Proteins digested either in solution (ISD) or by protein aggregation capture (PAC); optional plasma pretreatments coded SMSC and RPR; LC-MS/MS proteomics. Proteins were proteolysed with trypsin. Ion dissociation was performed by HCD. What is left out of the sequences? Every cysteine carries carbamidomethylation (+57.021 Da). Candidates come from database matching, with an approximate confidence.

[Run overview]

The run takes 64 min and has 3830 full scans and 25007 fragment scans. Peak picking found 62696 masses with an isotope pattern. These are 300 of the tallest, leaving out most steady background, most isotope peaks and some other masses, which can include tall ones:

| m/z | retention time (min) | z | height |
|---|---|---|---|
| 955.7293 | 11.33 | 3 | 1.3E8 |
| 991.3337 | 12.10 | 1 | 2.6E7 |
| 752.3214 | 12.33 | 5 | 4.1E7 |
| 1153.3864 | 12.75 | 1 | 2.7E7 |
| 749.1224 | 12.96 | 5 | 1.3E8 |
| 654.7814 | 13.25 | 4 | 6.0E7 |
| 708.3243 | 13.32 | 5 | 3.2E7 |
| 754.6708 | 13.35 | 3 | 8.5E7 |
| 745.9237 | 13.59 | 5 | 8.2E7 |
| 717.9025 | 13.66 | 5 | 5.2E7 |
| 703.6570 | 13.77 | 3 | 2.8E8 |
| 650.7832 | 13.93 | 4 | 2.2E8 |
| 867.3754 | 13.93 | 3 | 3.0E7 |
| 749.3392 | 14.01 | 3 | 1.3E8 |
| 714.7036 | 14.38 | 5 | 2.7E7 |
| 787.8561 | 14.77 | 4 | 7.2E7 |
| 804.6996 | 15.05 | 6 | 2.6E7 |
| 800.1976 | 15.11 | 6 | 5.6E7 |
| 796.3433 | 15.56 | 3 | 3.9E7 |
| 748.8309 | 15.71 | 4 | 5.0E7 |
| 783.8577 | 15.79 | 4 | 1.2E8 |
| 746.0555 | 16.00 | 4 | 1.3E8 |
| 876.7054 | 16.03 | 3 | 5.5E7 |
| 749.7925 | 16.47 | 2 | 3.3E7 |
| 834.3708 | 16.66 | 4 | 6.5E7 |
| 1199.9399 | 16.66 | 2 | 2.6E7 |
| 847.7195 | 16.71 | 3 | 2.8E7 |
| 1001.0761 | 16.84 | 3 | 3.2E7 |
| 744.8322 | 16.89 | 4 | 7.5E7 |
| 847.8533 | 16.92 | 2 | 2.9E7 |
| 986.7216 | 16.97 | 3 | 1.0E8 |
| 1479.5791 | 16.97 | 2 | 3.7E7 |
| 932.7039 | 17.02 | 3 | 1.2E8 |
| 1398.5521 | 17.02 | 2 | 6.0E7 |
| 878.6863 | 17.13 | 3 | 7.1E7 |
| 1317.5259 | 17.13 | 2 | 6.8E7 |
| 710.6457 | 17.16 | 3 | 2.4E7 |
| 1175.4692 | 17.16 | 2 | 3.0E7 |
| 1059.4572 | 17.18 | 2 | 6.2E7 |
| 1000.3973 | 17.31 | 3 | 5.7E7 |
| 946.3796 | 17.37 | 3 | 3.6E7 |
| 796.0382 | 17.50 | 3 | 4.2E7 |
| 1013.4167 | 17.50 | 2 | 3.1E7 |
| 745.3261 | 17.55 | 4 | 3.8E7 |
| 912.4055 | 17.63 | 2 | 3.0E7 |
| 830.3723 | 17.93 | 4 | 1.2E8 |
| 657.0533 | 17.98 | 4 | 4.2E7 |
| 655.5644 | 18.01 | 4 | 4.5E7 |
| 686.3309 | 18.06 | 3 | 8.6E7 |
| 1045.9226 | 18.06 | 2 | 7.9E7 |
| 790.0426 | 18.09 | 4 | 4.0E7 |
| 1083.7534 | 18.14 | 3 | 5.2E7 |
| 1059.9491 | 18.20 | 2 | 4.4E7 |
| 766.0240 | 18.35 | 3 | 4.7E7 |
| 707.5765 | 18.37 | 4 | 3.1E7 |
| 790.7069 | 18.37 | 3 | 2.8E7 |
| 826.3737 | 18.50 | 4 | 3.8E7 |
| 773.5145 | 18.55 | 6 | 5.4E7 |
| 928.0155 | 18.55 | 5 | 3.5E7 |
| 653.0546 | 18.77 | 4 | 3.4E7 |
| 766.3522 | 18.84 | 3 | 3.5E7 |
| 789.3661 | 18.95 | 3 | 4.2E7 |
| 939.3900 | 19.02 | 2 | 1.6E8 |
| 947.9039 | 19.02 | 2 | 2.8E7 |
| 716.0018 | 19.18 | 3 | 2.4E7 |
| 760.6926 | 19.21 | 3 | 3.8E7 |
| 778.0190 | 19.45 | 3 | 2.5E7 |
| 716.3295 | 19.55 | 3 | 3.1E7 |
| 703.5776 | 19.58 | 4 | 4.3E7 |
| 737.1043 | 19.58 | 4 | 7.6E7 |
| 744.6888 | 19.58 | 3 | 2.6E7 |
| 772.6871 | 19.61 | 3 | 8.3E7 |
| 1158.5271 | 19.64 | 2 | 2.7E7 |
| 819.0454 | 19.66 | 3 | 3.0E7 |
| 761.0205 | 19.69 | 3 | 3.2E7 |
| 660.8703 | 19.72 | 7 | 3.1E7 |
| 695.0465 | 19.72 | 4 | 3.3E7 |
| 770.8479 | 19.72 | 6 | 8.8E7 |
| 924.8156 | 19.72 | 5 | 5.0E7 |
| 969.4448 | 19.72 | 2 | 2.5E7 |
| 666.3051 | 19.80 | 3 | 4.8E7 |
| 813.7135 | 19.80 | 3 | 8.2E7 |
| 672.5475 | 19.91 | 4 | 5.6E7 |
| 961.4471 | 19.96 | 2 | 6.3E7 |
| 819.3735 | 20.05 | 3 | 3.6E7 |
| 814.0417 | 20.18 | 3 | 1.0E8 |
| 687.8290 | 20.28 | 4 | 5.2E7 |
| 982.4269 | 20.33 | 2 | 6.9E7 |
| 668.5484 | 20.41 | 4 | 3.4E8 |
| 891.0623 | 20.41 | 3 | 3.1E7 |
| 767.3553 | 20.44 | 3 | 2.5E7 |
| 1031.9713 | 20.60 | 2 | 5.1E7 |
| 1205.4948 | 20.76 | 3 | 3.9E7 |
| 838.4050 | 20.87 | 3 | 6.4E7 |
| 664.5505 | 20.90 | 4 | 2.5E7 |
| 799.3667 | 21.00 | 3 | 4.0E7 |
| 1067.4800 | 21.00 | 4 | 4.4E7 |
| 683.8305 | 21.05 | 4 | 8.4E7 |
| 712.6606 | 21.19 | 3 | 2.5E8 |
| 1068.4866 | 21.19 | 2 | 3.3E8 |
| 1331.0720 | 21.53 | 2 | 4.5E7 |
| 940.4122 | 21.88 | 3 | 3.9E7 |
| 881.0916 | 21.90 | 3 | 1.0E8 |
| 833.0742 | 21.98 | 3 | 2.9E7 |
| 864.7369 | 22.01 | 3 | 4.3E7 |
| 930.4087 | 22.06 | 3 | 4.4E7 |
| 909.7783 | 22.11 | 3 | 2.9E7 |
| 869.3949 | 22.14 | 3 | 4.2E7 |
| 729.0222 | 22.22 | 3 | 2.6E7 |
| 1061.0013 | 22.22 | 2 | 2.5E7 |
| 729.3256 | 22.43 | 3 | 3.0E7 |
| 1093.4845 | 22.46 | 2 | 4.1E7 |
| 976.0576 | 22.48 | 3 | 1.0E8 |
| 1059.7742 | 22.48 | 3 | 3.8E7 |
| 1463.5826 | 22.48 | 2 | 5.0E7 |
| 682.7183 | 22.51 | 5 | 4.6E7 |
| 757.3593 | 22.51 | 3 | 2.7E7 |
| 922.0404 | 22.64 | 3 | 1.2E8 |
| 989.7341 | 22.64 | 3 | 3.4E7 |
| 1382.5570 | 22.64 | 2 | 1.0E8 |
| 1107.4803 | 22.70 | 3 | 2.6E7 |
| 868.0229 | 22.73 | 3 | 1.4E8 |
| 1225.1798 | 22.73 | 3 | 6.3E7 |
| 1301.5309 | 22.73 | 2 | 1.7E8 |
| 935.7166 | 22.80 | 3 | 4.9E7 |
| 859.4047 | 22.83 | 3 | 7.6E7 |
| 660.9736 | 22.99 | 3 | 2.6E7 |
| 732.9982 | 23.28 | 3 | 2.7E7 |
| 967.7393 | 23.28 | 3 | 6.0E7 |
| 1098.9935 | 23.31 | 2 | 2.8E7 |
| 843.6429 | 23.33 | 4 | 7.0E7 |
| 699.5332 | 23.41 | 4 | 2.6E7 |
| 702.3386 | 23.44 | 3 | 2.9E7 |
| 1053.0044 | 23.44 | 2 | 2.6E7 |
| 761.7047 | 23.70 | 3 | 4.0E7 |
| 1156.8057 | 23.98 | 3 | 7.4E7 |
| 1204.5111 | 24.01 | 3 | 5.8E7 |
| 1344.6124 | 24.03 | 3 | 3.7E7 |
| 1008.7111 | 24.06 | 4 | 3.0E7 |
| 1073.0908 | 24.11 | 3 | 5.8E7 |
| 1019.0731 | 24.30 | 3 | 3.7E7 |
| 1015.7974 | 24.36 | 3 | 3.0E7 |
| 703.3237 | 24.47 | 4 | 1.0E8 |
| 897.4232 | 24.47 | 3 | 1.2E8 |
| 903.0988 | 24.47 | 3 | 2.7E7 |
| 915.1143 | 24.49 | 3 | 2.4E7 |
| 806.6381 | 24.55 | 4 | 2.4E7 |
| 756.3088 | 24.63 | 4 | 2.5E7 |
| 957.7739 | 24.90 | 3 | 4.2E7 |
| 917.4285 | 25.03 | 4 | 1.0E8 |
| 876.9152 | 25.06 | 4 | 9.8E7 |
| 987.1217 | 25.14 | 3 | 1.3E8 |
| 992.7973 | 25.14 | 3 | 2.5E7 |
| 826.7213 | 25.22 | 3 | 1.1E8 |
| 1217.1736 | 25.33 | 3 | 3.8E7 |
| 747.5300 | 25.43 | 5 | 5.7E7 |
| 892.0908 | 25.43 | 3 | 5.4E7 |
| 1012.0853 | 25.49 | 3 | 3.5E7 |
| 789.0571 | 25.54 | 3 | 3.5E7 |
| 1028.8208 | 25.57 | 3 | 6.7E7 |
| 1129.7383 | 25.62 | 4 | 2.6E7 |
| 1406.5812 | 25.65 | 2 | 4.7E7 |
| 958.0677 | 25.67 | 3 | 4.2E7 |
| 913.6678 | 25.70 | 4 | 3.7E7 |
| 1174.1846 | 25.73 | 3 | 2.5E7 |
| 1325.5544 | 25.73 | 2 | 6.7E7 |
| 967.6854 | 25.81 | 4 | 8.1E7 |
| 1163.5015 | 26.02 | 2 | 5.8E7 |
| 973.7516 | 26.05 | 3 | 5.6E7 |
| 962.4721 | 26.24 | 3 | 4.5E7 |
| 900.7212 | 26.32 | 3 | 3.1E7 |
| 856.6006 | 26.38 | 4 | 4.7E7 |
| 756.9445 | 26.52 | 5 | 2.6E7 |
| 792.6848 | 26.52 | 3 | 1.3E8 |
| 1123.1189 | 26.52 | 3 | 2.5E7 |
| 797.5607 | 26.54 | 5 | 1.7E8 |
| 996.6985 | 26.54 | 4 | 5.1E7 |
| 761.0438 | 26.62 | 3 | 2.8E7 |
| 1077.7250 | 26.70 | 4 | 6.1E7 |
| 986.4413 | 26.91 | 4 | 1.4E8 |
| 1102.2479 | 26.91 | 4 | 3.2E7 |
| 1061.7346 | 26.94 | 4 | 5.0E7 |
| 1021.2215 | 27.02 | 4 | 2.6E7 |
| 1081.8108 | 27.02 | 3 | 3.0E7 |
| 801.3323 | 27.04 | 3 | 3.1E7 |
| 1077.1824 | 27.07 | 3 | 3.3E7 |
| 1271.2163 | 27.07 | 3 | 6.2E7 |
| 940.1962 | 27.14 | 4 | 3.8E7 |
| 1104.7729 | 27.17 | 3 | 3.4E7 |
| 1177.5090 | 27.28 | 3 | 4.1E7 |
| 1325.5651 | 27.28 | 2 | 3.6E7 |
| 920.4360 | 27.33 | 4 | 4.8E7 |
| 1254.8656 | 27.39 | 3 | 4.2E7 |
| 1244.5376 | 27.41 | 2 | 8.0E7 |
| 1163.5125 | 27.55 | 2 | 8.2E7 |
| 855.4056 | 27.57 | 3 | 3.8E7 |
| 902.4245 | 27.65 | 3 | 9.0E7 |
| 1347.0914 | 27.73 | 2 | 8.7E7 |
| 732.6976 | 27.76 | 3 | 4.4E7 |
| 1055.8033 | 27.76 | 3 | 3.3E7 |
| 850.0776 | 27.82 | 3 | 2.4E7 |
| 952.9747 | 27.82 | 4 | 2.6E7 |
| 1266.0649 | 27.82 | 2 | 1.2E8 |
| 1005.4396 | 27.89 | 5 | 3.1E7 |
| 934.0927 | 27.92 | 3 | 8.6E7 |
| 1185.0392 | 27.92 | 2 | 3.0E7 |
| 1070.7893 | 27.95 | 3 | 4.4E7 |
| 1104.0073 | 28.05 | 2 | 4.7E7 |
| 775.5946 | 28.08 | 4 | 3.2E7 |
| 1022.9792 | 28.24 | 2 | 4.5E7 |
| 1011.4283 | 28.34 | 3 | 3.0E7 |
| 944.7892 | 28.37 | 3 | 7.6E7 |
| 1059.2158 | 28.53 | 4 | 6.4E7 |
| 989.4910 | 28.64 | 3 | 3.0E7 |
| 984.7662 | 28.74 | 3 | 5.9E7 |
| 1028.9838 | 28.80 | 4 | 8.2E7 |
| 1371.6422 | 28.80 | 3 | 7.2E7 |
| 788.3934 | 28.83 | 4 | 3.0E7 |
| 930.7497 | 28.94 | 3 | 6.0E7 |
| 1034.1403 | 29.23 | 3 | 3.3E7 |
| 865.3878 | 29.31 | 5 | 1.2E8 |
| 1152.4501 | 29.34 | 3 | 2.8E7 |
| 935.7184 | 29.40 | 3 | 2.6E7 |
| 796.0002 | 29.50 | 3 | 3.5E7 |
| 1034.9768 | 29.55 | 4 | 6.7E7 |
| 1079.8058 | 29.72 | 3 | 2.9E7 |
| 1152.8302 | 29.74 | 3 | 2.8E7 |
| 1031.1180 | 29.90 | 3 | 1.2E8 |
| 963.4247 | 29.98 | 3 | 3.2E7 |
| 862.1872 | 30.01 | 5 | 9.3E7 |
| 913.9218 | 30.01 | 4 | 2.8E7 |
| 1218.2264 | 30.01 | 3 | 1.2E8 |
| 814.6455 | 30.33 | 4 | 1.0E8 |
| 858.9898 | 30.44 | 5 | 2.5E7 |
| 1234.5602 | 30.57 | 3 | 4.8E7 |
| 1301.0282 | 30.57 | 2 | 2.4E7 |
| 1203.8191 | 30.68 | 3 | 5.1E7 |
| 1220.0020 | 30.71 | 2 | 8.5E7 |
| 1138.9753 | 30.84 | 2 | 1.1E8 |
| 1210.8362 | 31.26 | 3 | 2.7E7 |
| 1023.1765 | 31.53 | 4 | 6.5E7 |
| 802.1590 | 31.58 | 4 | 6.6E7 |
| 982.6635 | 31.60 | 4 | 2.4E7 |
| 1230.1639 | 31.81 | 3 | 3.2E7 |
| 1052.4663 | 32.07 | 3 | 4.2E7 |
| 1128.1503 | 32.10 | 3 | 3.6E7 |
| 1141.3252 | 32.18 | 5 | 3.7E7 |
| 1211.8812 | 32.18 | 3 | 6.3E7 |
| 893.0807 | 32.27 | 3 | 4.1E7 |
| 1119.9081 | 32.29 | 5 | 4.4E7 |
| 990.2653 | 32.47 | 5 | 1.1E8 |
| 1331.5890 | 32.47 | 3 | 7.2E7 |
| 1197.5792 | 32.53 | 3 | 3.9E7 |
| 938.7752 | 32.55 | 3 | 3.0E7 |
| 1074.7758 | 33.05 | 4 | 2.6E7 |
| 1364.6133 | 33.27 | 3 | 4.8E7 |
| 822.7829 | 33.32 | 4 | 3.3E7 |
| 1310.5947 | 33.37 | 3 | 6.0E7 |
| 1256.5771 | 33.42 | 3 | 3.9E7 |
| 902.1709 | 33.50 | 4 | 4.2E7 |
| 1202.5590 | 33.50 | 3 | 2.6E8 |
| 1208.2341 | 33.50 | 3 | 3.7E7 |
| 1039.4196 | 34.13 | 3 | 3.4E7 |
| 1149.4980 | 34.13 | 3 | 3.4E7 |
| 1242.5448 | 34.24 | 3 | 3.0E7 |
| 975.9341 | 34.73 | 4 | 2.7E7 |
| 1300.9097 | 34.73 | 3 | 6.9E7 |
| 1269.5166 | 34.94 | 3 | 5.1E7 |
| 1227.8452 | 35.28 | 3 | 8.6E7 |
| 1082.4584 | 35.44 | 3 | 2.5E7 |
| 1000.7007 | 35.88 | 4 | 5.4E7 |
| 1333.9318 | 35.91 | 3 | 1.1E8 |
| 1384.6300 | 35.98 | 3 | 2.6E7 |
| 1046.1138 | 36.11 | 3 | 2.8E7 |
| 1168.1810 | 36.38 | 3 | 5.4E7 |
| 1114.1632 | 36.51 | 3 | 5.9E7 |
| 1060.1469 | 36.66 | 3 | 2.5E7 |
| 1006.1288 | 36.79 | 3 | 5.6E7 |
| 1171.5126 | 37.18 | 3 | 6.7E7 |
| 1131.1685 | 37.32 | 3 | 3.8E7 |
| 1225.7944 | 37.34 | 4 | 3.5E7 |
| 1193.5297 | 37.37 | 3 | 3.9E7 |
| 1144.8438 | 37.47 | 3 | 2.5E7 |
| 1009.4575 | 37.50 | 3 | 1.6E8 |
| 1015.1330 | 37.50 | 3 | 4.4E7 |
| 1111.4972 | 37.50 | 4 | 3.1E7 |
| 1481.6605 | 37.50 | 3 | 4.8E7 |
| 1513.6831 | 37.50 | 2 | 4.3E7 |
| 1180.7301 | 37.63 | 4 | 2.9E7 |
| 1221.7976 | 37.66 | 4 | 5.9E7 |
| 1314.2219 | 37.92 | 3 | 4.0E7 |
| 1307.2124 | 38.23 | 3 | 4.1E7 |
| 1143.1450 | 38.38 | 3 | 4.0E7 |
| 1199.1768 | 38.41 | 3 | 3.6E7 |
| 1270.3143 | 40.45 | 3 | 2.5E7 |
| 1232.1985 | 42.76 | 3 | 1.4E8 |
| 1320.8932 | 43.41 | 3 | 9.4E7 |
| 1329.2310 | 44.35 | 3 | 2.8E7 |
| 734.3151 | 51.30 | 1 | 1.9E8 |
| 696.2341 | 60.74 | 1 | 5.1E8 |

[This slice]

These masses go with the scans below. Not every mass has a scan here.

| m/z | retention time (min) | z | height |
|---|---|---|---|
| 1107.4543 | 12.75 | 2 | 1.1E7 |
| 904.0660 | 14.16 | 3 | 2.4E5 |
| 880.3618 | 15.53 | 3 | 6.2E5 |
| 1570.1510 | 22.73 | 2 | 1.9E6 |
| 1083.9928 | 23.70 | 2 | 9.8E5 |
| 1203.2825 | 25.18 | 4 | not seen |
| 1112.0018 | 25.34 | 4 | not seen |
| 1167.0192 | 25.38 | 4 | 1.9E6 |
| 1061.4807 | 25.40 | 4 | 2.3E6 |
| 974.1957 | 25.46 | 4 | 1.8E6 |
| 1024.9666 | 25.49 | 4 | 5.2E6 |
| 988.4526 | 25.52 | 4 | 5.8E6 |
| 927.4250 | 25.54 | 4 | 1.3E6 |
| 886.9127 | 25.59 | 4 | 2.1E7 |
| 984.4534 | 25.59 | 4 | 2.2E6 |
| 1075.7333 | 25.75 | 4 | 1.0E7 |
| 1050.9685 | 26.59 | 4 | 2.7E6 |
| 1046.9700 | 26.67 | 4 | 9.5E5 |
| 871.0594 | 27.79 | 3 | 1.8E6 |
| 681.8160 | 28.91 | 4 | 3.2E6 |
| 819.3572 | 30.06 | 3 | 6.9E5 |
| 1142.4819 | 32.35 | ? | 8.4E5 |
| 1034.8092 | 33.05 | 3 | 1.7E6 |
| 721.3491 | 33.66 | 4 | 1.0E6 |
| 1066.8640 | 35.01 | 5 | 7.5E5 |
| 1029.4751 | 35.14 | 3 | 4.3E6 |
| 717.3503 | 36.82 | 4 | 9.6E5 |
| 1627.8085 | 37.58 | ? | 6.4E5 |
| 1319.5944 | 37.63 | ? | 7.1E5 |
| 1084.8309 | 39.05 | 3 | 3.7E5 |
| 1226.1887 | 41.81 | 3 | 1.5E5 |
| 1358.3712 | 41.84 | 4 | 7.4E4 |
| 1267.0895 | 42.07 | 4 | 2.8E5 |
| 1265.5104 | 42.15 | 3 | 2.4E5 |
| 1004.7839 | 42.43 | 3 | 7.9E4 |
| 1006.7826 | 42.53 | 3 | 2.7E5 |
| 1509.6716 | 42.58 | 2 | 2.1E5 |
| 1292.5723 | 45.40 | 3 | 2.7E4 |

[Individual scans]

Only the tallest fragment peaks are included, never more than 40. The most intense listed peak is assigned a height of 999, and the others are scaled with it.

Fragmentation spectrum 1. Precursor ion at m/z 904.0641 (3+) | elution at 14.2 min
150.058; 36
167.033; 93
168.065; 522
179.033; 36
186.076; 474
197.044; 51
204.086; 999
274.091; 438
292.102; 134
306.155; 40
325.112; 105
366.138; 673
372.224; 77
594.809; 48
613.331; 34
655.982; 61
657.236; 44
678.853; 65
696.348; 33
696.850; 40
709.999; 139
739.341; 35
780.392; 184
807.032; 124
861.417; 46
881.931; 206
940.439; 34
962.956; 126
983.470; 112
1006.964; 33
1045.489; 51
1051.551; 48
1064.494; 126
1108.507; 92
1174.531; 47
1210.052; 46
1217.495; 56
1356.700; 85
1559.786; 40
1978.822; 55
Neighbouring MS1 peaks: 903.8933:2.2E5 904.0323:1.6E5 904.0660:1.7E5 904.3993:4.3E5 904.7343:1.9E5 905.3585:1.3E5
Top hit: no peptide assigned

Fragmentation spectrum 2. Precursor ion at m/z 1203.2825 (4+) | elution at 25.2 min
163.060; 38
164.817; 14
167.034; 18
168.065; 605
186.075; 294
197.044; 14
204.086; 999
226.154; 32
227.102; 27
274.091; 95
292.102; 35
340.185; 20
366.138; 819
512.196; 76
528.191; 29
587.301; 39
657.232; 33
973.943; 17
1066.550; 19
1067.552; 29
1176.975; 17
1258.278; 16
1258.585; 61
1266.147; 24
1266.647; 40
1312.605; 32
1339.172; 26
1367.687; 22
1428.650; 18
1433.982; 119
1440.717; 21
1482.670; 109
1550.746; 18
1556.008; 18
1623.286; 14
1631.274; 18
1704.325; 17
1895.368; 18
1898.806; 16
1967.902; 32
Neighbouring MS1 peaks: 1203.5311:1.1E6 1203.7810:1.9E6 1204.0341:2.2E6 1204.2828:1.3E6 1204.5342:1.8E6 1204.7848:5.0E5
Top hit: not identified

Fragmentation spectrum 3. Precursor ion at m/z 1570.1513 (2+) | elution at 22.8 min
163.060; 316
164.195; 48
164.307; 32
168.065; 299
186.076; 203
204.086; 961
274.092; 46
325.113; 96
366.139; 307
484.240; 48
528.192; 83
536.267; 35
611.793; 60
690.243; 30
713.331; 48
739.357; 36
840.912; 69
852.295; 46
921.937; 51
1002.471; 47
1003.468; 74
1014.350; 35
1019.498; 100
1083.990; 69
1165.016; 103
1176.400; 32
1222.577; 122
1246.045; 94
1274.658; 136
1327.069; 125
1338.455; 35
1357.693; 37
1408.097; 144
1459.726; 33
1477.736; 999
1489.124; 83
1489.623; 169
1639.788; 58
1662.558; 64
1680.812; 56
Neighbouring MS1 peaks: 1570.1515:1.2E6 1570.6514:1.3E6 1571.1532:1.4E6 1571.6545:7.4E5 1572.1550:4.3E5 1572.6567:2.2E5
Top hit: no peptide assigned

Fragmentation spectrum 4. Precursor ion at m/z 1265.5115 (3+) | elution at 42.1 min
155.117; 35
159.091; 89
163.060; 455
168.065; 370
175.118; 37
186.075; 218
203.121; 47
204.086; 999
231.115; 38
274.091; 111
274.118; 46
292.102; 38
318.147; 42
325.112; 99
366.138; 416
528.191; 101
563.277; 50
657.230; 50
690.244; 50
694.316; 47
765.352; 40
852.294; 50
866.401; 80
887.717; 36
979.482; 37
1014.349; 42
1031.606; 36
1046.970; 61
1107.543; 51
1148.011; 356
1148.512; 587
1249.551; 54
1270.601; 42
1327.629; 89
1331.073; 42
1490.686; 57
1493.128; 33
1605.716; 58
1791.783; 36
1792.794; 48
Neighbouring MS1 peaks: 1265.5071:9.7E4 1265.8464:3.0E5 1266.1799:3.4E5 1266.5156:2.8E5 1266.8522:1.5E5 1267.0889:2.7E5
Top hit: no peptide assigned

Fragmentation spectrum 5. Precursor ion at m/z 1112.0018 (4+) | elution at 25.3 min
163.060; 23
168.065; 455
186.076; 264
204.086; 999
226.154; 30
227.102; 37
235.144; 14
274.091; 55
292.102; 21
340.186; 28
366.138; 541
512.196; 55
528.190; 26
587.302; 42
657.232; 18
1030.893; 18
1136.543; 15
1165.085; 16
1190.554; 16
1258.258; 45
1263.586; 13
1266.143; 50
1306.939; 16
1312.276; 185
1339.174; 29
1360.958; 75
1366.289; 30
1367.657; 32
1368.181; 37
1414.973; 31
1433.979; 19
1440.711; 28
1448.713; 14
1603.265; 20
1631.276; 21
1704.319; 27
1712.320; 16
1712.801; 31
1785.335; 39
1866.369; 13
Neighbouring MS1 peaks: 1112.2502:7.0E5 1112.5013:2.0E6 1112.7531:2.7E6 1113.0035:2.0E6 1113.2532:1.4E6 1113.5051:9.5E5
Top hit: no reliable match

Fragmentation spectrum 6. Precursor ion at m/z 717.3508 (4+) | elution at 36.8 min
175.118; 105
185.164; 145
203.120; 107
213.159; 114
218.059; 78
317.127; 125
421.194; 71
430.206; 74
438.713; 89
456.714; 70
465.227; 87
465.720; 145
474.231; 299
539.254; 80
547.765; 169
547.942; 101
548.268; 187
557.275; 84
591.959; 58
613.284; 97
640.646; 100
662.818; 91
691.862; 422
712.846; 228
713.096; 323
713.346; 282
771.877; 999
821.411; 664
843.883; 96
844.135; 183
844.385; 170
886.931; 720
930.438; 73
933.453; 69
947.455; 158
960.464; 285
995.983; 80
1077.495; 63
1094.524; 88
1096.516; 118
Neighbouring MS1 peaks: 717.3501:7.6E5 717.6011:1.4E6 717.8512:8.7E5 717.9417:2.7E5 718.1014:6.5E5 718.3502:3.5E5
Top hit: QYKPSASNAFMVCGVLYATRTMNTR - probable
Peak identities:
- 771.877: y(13)²⁺
- 886.931: y(15)²⁺
- 821.411: y(14)²⁺
- 691.862: y(12)²⁺
- 713.096: p-NH3⁴⁺
- 474.231: b(9)²⁺
- 960.464: y(16)²⁺
- 713.346: p-NH3⁴⁺ isotope
- 712.846: p-H2O⁴⁺
- 548.268: y(9)-H2O²⁺
- 547.765: b(10)²⁺
- 947.455: b(9)
- 185.164: int(VL-CO)
- 465.720: b(9)-NH3²⁺
- 317.127: int(VCG)
- 1096.516: y(19)²⁺
- 213.159: int(VL)
- 175.118: y(1)
- 547.942: y(14)³⁺
- 640.646: y(16)³⁺
- 613.284: b(11)²⁺
- 662.818: b(12)²⁺
- 438.713: b(8)²⁺
- 1094.524: b(10)
- 465.227: b(9)-H2O²⁺
- 557.275: y(9)²⁺
- 539.254: b(10)-NH3²⁺
- 995.983: y(17)²⁺
- 218.059: int(CG)
- 933.453: y(8)-NH3
- 1077.495: b(10)-NH3

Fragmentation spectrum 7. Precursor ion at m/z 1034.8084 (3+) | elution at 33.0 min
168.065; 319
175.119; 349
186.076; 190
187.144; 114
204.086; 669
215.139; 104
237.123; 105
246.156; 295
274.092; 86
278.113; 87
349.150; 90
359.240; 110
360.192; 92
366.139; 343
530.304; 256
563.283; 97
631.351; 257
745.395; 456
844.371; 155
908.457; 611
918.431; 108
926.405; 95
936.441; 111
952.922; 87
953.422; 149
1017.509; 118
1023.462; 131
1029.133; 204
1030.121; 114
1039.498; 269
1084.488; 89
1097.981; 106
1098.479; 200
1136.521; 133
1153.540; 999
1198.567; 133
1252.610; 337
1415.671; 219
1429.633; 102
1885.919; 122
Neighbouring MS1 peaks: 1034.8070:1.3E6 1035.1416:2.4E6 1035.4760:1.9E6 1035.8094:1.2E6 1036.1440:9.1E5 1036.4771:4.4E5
Top hit: ITYGQGSGTAVYNNNM[Oxidation]YVNMYNTGNIAR - secure
Peak identities:
- 1153.540: y(10)
- 908.457: y(8)
- 745.395: y(7)
- 175.119: y(1)
- 1252.610: y(11)
- 246.156: y(2)
- 1039.498: y(9)
- 631.351: y(6)
- 530.304: y(5)
- 1415.671: y(12)
- 1029.133: p-NH3³⁺
- 953.422: y(16)²⁺ isotope
- 1136.521: y(10)-NH3
- 1198.567: b(12)
- 187.144: a(2)
- 936.441: b(10)
- 359.240: y(3)
- 918.431: b(10)-H2O
- 215.139: b(2)
- 563.283: b(5)
- 360.192: b(3)-H2O
- 349.150: int(YGQ)
- 278.113: int(YN)
- 952.922: y(16)²⁺

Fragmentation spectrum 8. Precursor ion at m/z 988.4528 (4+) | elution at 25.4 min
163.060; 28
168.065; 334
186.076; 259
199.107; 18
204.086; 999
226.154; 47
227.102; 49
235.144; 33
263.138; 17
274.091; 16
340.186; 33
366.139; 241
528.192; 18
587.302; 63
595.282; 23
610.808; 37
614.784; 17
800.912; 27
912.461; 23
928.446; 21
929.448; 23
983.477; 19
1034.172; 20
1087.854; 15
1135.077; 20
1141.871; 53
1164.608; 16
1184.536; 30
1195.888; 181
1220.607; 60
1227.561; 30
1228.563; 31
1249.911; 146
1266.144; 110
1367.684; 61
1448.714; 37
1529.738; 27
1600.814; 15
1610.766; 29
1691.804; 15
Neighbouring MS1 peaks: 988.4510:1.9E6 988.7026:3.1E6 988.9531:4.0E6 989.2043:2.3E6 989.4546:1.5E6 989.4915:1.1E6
Top hit: unknown

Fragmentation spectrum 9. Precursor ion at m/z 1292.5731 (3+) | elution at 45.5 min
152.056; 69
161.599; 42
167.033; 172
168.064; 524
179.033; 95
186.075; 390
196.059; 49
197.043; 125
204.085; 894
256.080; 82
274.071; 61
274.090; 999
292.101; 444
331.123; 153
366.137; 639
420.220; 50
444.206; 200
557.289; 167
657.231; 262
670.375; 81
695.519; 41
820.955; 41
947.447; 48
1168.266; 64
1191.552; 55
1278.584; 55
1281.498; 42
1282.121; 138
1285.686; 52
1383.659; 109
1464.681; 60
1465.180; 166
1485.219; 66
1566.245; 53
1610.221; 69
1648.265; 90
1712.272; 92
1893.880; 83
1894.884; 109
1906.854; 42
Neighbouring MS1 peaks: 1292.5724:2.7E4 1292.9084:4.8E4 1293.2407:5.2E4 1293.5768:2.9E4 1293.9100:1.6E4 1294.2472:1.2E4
Top hit: none found

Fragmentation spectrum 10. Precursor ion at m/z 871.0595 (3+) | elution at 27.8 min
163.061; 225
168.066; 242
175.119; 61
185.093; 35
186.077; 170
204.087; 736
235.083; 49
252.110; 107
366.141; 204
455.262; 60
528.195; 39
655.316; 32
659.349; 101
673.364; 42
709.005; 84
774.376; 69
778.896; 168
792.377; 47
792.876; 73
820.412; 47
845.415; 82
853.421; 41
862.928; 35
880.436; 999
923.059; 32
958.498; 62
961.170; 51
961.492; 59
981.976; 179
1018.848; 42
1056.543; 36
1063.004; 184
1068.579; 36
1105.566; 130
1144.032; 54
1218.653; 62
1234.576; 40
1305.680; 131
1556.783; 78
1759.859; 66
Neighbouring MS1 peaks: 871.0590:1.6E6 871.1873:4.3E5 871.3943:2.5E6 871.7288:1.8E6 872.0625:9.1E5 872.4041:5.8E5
Top hit: N[Glycan:HexNAc2Hex4]HSIFLADINQER - probable
Peak identities:
- 880.436: b(8)-H2O
- 204.087: HexNAc oxonium
- 168.066: HexNAc-2H2O oxonium
- 366.141: HexHexNAc oxonium
- 1063.004: Y3²⁺
- 981.976: Y2²⁺
- 186.077: HexNAc-H2O oxonium
- 778.896: Y0²⁺
- 1305.680: y(11)
- 1105.566: y(9)
- 252.110: b(2)
- 659.349: y(5)
- 709.005: Y3³⁺
- 845.415: y(7)
- 1556.783: Y0
- 774.376: y(6)
- 1759.859: Y1
- 958.498: y(8)
- 1218.653: y(10)
- 175.119: y(1)
- 1144.032: Y4²⁺
- 235.083: b(2)-NH3
- 528.195: Hex2HexNAc oxonium

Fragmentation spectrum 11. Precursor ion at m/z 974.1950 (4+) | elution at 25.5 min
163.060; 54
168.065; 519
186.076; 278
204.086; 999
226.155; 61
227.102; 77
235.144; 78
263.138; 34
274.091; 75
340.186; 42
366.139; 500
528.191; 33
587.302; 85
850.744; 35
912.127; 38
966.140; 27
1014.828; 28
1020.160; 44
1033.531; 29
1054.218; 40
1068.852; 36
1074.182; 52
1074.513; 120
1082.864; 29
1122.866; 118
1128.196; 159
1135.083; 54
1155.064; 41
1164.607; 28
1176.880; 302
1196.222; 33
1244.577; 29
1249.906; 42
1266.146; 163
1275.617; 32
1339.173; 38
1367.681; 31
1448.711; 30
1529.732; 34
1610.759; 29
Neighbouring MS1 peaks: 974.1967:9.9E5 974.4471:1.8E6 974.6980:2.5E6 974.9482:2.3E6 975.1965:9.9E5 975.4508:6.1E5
Top hit: unknown

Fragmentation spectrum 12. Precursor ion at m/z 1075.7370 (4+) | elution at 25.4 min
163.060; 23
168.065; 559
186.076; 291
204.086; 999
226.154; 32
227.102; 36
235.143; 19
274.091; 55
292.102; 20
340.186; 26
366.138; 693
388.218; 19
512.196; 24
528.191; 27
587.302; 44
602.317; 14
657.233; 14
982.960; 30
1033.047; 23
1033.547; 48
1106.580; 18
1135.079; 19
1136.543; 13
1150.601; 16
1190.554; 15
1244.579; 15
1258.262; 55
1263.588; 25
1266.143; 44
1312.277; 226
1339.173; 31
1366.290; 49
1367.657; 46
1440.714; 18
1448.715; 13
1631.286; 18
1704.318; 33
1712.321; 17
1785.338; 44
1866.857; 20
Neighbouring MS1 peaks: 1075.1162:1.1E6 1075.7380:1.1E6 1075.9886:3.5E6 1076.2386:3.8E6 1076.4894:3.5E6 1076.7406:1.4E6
Top hit: no peptide assigned

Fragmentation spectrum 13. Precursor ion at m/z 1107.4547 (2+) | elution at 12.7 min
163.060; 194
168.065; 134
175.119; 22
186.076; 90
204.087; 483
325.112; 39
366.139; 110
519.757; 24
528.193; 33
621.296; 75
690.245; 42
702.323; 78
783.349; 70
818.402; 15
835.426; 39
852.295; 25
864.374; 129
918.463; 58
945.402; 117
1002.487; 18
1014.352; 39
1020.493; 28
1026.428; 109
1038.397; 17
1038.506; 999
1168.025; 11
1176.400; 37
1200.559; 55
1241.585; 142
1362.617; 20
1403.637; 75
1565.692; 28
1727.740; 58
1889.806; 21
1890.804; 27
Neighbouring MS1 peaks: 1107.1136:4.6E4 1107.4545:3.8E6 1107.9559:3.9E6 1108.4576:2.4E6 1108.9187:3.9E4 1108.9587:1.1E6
Top hit: no peptide assigned

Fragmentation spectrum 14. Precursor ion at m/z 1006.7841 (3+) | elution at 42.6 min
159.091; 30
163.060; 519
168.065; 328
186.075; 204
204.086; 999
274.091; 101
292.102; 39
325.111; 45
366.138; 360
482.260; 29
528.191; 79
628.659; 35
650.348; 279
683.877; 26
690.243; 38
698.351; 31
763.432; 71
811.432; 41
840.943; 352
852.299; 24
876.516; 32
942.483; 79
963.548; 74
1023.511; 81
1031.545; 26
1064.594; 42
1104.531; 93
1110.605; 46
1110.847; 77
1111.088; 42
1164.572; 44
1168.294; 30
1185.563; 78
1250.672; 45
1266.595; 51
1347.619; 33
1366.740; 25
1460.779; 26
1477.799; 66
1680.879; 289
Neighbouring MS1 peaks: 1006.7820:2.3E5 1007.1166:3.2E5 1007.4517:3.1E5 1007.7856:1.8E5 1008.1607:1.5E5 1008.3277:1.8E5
Top hit: LNWTSLLPASFTK with an N-glycan of about 1541 Da, composition not settled - probable
Peak identities:
- 204.086: HexNAc oxonium
- 366.138: HexHexNAc oxonium
- 840.943: Y1²⁺
- 168.065: HexNAc-2H2O oxonium
- 1680.879: Y1
- 650.348: y(6)
- 186.075: HexNAc-H2O oxonium
- 1104.531: Y4²⁺
- 1023.511: Y3²⁺
- 942.483: Y2²⁺
- 528.191: Hex2HexNAc oxonium
- 1185.563: Y5²⁺
- 963.548: y(9)
- 763.432: y(7)
- 1477.799: Y0
- 1250.672: y(11)
- 1064.594: y(10)
- 811.432: b(7)-NH3
- 628.659: Y2³⁺
- 876.516: y(8)
- 698.351: b(6)-NH3
- 159.091: imm W
- 482.260: y(4)

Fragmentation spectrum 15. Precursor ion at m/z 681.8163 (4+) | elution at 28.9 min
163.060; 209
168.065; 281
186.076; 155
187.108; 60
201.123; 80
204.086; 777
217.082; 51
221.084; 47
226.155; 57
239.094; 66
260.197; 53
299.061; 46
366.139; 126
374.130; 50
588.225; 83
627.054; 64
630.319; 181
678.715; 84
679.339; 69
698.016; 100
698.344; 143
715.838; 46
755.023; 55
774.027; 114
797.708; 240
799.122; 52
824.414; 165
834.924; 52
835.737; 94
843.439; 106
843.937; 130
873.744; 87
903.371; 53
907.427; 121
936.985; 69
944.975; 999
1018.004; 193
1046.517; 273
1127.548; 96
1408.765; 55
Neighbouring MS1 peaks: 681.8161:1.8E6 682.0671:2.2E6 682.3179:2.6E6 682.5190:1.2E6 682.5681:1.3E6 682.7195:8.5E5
Top hit: no peptide assigned

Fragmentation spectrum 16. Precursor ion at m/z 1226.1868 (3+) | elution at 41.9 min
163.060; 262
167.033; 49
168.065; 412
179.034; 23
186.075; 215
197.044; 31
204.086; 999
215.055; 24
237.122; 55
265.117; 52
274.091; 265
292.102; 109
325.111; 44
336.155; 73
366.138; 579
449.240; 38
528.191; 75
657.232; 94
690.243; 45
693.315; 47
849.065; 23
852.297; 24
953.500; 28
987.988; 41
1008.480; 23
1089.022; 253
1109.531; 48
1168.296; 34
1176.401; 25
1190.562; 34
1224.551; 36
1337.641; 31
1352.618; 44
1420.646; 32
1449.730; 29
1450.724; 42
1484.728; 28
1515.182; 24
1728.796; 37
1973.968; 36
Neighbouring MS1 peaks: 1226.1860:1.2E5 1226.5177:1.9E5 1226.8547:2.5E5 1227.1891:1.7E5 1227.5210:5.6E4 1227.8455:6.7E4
Top hit: TYAIYDLLDTAMINNSR with an N-glycan of about 1703 Da, composition not settled - probable
Peak identities:
- 204.086: HexNAc oxonium
- 366.138: HexHexNAc oxonium
- 168.065: HexNAc-2H2O oxonium
- 1089.022: Y1²⁺
- 186.075: HexNAc-H2O oxonium
- 528.191: Hex2HexNAc oxonium
- 336.155: b(3)
- 237.122: a(2)
- 265.117: b(2)
- 1352.618: Y4²⁺
- 449.240: b(4)
- 1973.968: Y0
- 1190.562: Y2²⁺
- 1484.728: b(13)
- 953.500: b(8)

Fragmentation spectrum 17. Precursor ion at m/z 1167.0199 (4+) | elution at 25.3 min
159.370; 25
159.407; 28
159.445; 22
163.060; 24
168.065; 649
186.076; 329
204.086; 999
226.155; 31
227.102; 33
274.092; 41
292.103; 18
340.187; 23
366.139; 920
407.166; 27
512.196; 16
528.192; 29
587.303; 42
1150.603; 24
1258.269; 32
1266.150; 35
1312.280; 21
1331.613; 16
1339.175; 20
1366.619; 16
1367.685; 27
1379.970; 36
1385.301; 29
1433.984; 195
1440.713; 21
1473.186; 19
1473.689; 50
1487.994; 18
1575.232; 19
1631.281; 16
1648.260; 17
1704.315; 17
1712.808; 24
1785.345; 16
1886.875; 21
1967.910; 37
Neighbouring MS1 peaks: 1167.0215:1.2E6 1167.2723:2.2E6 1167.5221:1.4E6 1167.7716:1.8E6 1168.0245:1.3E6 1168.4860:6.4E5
Top hit: unknown

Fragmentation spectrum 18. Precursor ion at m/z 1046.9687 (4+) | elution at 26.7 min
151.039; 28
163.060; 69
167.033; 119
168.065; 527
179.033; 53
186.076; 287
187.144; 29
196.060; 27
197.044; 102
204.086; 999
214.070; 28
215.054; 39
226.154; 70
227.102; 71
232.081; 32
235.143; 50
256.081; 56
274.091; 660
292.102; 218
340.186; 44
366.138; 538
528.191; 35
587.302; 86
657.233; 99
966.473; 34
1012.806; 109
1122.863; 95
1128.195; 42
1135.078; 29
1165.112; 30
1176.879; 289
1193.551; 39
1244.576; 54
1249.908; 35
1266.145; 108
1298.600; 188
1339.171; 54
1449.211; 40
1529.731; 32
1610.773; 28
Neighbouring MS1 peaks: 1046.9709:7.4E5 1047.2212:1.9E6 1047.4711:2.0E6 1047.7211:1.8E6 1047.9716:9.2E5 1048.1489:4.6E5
Top hit: unassigned

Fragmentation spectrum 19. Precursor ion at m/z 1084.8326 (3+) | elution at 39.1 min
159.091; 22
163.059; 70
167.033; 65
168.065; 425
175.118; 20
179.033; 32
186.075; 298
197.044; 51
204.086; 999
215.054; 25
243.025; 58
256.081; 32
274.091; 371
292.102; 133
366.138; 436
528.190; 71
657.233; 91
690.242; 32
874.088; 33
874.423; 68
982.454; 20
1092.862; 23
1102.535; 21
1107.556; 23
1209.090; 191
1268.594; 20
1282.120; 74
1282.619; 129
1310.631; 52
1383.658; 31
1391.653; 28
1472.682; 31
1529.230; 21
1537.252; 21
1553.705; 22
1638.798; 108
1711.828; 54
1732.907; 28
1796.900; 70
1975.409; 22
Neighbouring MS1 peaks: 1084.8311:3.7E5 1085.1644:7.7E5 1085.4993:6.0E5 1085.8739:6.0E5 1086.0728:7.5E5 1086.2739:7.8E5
Top hit: no reliable match

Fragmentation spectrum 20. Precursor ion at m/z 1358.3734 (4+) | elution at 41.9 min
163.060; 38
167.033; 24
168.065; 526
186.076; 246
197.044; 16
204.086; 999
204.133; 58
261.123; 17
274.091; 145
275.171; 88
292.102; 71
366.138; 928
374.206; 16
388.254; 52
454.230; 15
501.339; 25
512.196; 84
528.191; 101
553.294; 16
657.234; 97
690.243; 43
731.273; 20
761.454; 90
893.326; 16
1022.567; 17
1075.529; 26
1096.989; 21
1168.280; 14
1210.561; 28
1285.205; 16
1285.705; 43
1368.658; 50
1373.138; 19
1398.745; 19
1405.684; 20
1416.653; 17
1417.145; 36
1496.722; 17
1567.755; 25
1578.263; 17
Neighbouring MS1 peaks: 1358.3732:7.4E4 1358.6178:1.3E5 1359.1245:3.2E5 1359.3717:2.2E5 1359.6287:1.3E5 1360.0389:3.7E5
Top hit: none found

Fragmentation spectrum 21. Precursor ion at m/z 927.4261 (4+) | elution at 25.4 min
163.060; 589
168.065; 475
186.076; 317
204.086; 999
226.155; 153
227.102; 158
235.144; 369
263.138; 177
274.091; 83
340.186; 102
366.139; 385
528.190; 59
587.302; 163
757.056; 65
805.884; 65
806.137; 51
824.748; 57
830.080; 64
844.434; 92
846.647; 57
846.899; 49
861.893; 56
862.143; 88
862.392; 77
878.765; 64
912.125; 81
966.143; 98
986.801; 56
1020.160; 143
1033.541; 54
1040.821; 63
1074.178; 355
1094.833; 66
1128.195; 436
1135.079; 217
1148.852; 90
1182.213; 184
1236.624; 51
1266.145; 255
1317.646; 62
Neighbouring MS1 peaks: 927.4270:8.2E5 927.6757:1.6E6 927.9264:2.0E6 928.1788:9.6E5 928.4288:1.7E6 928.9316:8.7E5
Top hit: none found

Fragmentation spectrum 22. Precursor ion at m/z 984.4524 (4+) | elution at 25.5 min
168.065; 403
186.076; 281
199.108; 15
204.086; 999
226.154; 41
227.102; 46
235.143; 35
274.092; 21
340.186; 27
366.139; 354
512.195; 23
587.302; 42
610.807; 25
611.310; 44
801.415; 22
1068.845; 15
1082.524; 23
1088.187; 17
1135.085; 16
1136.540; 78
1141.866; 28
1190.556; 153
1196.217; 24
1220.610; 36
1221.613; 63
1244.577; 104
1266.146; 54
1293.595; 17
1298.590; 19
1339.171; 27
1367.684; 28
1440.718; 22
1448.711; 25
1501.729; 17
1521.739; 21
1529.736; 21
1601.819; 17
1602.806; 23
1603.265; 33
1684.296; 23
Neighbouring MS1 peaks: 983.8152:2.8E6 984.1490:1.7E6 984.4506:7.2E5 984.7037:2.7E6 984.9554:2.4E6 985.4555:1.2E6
Top hit: none found

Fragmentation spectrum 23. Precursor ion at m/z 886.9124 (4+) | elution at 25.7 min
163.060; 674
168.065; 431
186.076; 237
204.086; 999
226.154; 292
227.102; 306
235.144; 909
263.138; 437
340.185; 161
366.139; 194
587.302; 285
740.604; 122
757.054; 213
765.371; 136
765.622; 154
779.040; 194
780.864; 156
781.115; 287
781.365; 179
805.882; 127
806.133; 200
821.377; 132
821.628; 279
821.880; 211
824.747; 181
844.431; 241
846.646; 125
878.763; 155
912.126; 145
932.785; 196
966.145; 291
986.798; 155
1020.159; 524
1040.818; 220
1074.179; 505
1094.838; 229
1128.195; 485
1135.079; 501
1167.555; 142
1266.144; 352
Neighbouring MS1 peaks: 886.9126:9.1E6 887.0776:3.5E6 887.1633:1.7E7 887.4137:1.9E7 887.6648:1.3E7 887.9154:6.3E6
Top hit: no reliable match

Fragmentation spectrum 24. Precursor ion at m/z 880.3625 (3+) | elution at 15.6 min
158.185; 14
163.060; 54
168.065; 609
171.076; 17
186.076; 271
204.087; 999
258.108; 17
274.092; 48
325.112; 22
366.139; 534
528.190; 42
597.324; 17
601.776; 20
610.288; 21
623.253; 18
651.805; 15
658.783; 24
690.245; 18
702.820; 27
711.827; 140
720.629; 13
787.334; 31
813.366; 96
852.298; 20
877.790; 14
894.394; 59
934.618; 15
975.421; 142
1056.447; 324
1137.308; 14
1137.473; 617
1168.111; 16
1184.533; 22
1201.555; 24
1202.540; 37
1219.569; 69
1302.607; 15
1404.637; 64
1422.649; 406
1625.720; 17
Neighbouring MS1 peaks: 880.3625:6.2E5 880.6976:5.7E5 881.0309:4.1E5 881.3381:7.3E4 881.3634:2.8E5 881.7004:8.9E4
Top hit: no peptide assigned

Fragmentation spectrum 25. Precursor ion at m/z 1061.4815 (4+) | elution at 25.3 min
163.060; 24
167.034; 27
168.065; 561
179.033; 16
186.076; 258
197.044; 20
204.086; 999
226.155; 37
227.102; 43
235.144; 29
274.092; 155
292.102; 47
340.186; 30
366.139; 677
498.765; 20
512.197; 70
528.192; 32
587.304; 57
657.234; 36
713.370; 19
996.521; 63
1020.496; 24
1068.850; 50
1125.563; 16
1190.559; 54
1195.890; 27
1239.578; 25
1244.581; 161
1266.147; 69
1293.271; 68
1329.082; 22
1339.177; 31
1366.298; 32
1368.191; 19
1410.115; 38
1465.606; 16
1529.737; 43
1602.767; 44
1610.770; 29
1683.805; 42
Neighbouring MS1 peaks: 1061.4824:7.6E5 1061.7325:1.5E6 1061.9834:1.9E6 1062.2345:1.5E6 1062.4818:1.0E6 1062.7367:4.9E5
Top hit: unknown

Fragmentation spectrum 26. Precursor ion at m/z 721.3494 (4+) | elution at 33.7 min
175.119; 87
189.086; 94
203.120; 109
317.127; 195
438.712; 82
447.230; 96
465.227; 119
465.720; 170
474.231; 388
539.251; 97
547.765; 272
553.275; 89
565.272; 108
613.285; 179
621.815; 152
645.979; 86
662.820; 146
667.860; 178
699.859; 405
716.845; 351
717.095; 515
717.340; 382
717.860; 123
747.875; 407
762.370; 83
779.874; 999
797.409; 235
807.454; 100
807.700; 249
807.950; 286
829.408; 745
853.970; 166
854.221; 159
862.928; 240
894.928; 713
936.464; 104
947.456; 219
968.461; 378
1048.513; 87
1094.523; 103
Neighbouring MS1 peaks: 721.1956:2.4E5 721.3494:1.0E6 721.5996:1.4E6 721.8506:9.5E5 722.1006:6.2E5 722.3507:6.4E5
Compared with scan 6, this peptide measures about 15.99 Da heavier. Shared peaks include that scan's b(8)²⁺, b(9), b(9)²⁺, b(10), b(10)²⁺, b(11)²⁺, b(12)²⁺ and y(1). Moved by the same mass, divided by the ion's charge: that scan's y(9)²⁺ to 565.272, y(12)²⁺ to 699.859, y(13)²⁺ to 779.874, y(14)²⁺ to 829.408, y(14)³⁺ to 553.275.
Top hit: QYKPSASNAFMVCGVLYATRTM[Oxidation]NTR - probable
Peak identities:
- 779.874: y(13)²⁺
- 829.408: y(14)²⁺
- 894.928: y(15)²⁺
- 717.095: p-NH3⁴⁺
- 747.875: y(13)-CH4SO²⁺
- 699.859: y(12)²⁺
- 474.231: b(9)²⁺
- 717.340: p-NH3⁴⁺ isotope
- 968.461: y(16)²⁺
- 716.845: p-H2O⁴⁺
- 547.765: b(10)²⁺
- 862.928: y(15)-CH4SO²⁺
- 797.409: y(14)-CH4SO²⁺
- 947.456: b(9)
- 317.127: int(VCG)
- 613.285: b(11)²⁺
- 667.860: y(12)-CH4SO²⁺
- 465.720: b(9)-NH3²⁺
- 621.815: y(10)²⁺
- 662.820: b(12)²⁺
- 465.227: b(9)-H2O²⁺
- 565.272: y(9)²⁺
- 936.464: y(16)-CH4SO²⁺
- 1094.523: b(10)
- 539.251: b(10)-NH3²⁺
- 553.275: y(14)³⁺
- 175.119: y(1)
- 645.979: y(16)³⁺
- 762.370: b(7)
- 438.712: b(8)²⁺

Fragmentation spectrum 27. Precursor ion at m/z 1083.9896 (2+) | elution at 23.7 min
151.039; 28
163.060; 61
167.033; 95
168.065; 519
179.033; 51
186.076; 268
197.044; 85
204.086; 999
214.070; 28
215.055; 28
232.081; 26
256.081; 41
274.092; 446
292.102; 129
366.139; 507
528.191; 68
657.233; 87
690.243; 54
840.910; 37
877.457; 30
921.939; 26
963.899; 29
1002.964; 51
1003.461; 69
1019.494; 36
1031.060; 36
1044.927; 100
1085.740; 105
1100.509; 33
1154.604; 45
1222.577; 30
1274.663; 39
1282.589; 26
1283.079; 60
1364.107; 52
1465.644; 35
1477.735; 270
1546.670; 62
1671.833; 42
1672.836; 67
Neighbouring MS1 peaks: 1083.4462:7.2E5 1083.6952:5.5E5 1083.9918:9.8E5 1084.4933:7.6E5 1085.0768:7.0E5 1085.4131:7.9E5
Top hit: unassigned

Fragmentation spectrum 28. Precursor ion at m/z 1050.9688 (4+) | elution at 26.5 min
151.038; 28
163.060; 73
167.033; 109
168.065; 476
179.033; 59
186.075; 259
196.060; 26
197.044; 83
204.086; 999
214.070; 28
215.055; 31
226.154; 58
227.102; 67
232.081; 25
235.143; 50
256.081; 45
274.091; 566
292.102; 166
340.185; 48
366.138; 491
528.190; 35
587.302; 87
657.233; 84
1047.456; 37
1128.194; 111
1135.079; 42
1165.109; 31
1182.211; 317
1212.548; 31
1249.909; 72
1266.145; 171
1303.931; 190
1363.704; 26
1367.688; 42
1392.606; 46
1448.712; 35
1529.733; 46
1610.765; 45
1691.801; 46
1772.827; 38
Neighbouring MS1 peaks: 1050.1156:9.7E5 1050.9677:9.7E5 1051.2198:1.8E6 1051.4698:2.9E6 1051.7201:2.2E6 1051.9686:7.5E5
Top hit: unassigned

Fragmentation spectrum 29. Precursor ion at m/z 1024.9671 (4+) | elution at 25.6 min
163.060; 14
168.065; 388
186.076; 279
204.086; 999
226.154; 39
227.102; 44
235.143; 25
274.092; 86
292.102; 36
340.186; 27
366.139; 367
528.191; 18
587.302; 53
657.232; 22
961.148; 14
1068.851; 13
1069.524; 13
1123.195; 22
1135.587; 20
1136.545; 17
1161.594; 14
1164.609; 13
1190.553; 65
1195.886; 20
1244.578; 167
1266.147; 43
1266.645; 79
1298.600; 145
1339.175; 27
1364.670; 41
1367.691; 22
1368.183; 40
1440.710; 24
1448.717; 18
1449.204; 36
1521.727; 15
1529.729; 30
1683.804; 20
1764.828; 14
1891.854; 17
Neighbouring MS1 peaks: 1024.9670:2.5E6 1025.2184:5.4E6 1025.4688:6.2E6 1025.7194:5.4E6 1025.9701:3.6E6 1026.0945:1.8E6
Top hit: unidentified

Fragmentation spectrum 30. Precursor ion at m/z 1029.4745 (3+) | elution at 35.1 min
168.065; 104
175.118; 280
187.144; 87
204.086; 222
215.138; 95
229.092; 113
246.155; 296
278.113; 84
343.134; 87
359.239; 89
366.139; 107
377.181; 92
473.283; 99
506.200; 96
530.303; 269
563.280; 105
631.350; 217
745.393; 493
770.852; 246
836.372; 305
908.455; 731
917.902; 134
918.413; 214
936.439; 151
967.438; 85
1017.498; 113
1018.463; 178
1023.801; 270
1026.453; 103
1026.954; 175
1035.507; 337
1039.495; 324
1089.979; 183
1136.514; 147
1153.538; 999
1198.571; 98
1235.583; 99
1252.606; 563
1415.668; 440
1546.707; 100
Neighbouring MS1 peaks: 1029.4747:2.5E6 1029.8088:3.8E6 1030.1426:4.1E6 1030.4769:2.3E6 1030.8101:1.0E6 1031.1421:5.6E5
Compared with scan 7, the neutral mass is about 16.00 Da lighter. Recurring here: scan 7's y(5), y(6), y(7), y(8), y(9), y(10), y(11) and y(12).
Top hit: ITYGQGSGTAVYNNNMYVNMYNTGNIAR - secure
Peak identities:
- 1153.538: y(10)
- 908.455: y(8)
- 1252.606: y(11)
- 745.393: y(7)
- 1415.668: y(12)
- 1035.507: b(11)
- 1039.495: y(9)
- 246.155: y(2)
- 175.118: y(1)
- 1023.801: p-NH3³⁺
- 530.303: y(5)
- 631.350: y(6)
- 1026.954: y(17)²⁺ isotope
- 936.439: b(10)
- 1136.514: y(10)-NH3
- 229.092: int(NN)
- 1017.498: b(11)-H2O
- 563.280: b(5)
- 1026.453: y(17)²⁺
- 1546.707: y(13)
- 473.283: y(4)
- 1235.583: y(11)-NH3
- 1198.571: b(12)
- 506.200: int(YNNN)
- 215.138: b(2)
- 377.181: int(VYN)
- 359.239: y(3)
- 187.144: a(2)
- 343.134: int(NNN)
- 278.113: int(YN)

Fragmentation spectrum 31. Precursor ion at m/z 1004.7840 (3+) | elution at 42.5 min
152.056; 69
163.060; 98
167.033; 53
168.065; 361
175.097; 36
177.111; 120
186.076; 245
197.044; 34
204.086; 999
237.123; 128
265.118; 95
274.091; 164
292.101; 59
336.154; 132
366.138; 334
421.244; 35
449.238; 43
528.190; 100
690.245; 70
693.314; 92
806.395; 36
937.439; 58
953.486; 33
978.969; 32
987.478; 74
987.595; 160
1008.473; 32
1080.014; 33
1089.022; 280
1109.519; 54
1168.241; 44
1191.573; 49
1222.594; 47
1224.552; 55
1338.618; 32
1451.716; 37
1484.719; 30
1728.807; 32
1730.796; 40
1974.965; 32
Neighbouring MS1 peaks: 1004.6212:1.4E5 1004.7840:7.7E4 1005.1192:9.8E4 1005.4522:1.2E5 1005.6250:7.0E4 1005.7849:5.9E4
Top hit: TYAIYDLLDTAMINNSR with an N-glycan of about 1038 Da, composition not settled - probable
Peak identities:
- 204.086: HexNAc oxonium
- 168.065: HexNAc-2H2O oxonium
- 366.138: HexHexNAc oxonium
- 1089.022: Y1²⁺
- 186.076: HexNAc-H2O oxonium
- 336.154: b(3)
- 237.123: a(2)
- 528.190: Hex2HexNAc oxonium
- 265.118: b(2)
- 987.478: Y0²⁺
- 1222.594: b(11)-H2O
- 449.238: b(4)
- 421.244: a(4)
- 953.486: b(8)
- 1484.719: b(13)

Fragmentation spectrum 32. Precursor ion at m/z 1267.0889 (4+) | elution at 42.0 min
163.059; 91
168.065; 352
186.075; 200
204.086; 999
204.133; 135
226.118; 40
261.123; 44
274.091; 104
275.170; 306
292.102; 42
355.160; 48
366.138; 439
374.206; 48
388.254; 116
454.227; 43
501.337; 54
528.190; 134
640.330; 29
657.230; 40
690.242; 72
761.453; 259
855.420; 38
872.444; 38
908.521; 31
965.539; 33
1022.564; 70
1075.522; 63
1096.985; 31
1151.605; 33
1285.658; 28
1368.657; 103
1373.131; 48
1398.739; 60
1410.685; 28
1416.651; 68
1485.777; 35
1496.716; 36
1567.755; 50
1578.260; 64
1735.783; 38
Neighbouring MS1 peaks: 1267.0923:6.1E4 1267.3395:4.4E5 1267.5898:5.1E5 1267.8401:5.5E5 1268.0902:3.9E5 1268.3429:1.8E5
Top hit: none found

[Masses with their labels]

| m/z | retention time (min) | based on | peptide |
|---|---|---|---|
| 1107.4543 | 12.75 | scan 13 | no label |
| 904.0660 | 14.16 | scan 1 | no label |
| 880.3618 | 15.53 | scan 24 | no label |
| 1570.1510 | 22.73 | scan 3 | no label |
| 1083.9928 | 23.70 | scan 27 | no label |
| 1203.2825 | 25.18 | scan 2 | no label |
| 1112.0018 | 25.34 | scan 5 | no label |
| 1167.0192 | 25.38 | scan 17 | no label |
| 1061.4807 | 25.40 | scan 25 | no label |
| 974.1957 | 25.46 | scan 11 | no label |
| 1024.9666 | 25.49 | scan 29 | no label |
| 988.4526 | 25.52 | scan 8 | no label |
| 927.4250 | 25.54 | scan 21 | no label |
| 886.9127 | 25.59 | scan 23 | no label |
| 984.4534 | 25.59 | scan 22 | no label |
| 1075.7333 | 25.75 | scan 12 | no label |
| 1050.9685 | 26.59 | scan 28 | no label |
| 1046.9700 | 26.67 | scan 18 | no label |
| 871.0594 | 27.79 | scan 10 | N[Glycan:HexNAc2Hex4]HSIFLADINQER |
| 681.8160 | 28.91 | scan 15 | no label |
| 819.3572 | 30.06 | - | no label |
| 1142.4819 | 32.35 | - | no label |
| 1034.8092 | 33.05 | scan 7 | ITYGQGSGTAVYNNNM[Oxidation]YVNMYNTGNIAR |
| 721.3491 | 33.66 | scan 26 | QYKPSASNAFMVCGVLYATRTM[Oxidation]NTR |
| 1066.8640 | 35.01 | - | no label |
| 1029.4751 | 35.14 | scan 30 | ITYGQGSGTAVYNNNMYVNMYNTGNIAR |
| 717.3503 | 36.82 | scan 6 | QYKPSASNAFMVCGVLYATRTMNTR |
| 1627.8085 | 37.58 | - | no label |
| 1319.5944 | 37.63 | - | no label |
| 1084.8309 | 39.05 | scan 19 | no label |
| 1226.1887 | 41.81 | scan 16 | TYAIYDLLDTAMINNSR, glycosylated (about 1703 Da of glycan, composition uncertain) |
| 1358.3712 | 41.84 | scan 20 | no label |
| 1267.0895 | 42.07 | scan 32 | no label |
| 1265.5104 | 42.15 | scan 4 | no label |
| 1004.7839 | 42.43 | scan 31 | TYAIYDLLDTAMINNSR with an N-glycan of about 1038 Da, composition not settled |
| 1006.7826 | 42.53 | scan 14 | LNWTSLLPASFTK with an N-glycan of about 1541 Da, composition not settled |
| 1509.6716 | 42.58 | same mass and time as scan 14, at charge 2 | LNWTSLLPASFTK with an N-glycan of about 1541 Da, composition not settled |
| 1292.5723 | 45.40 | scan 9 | no label |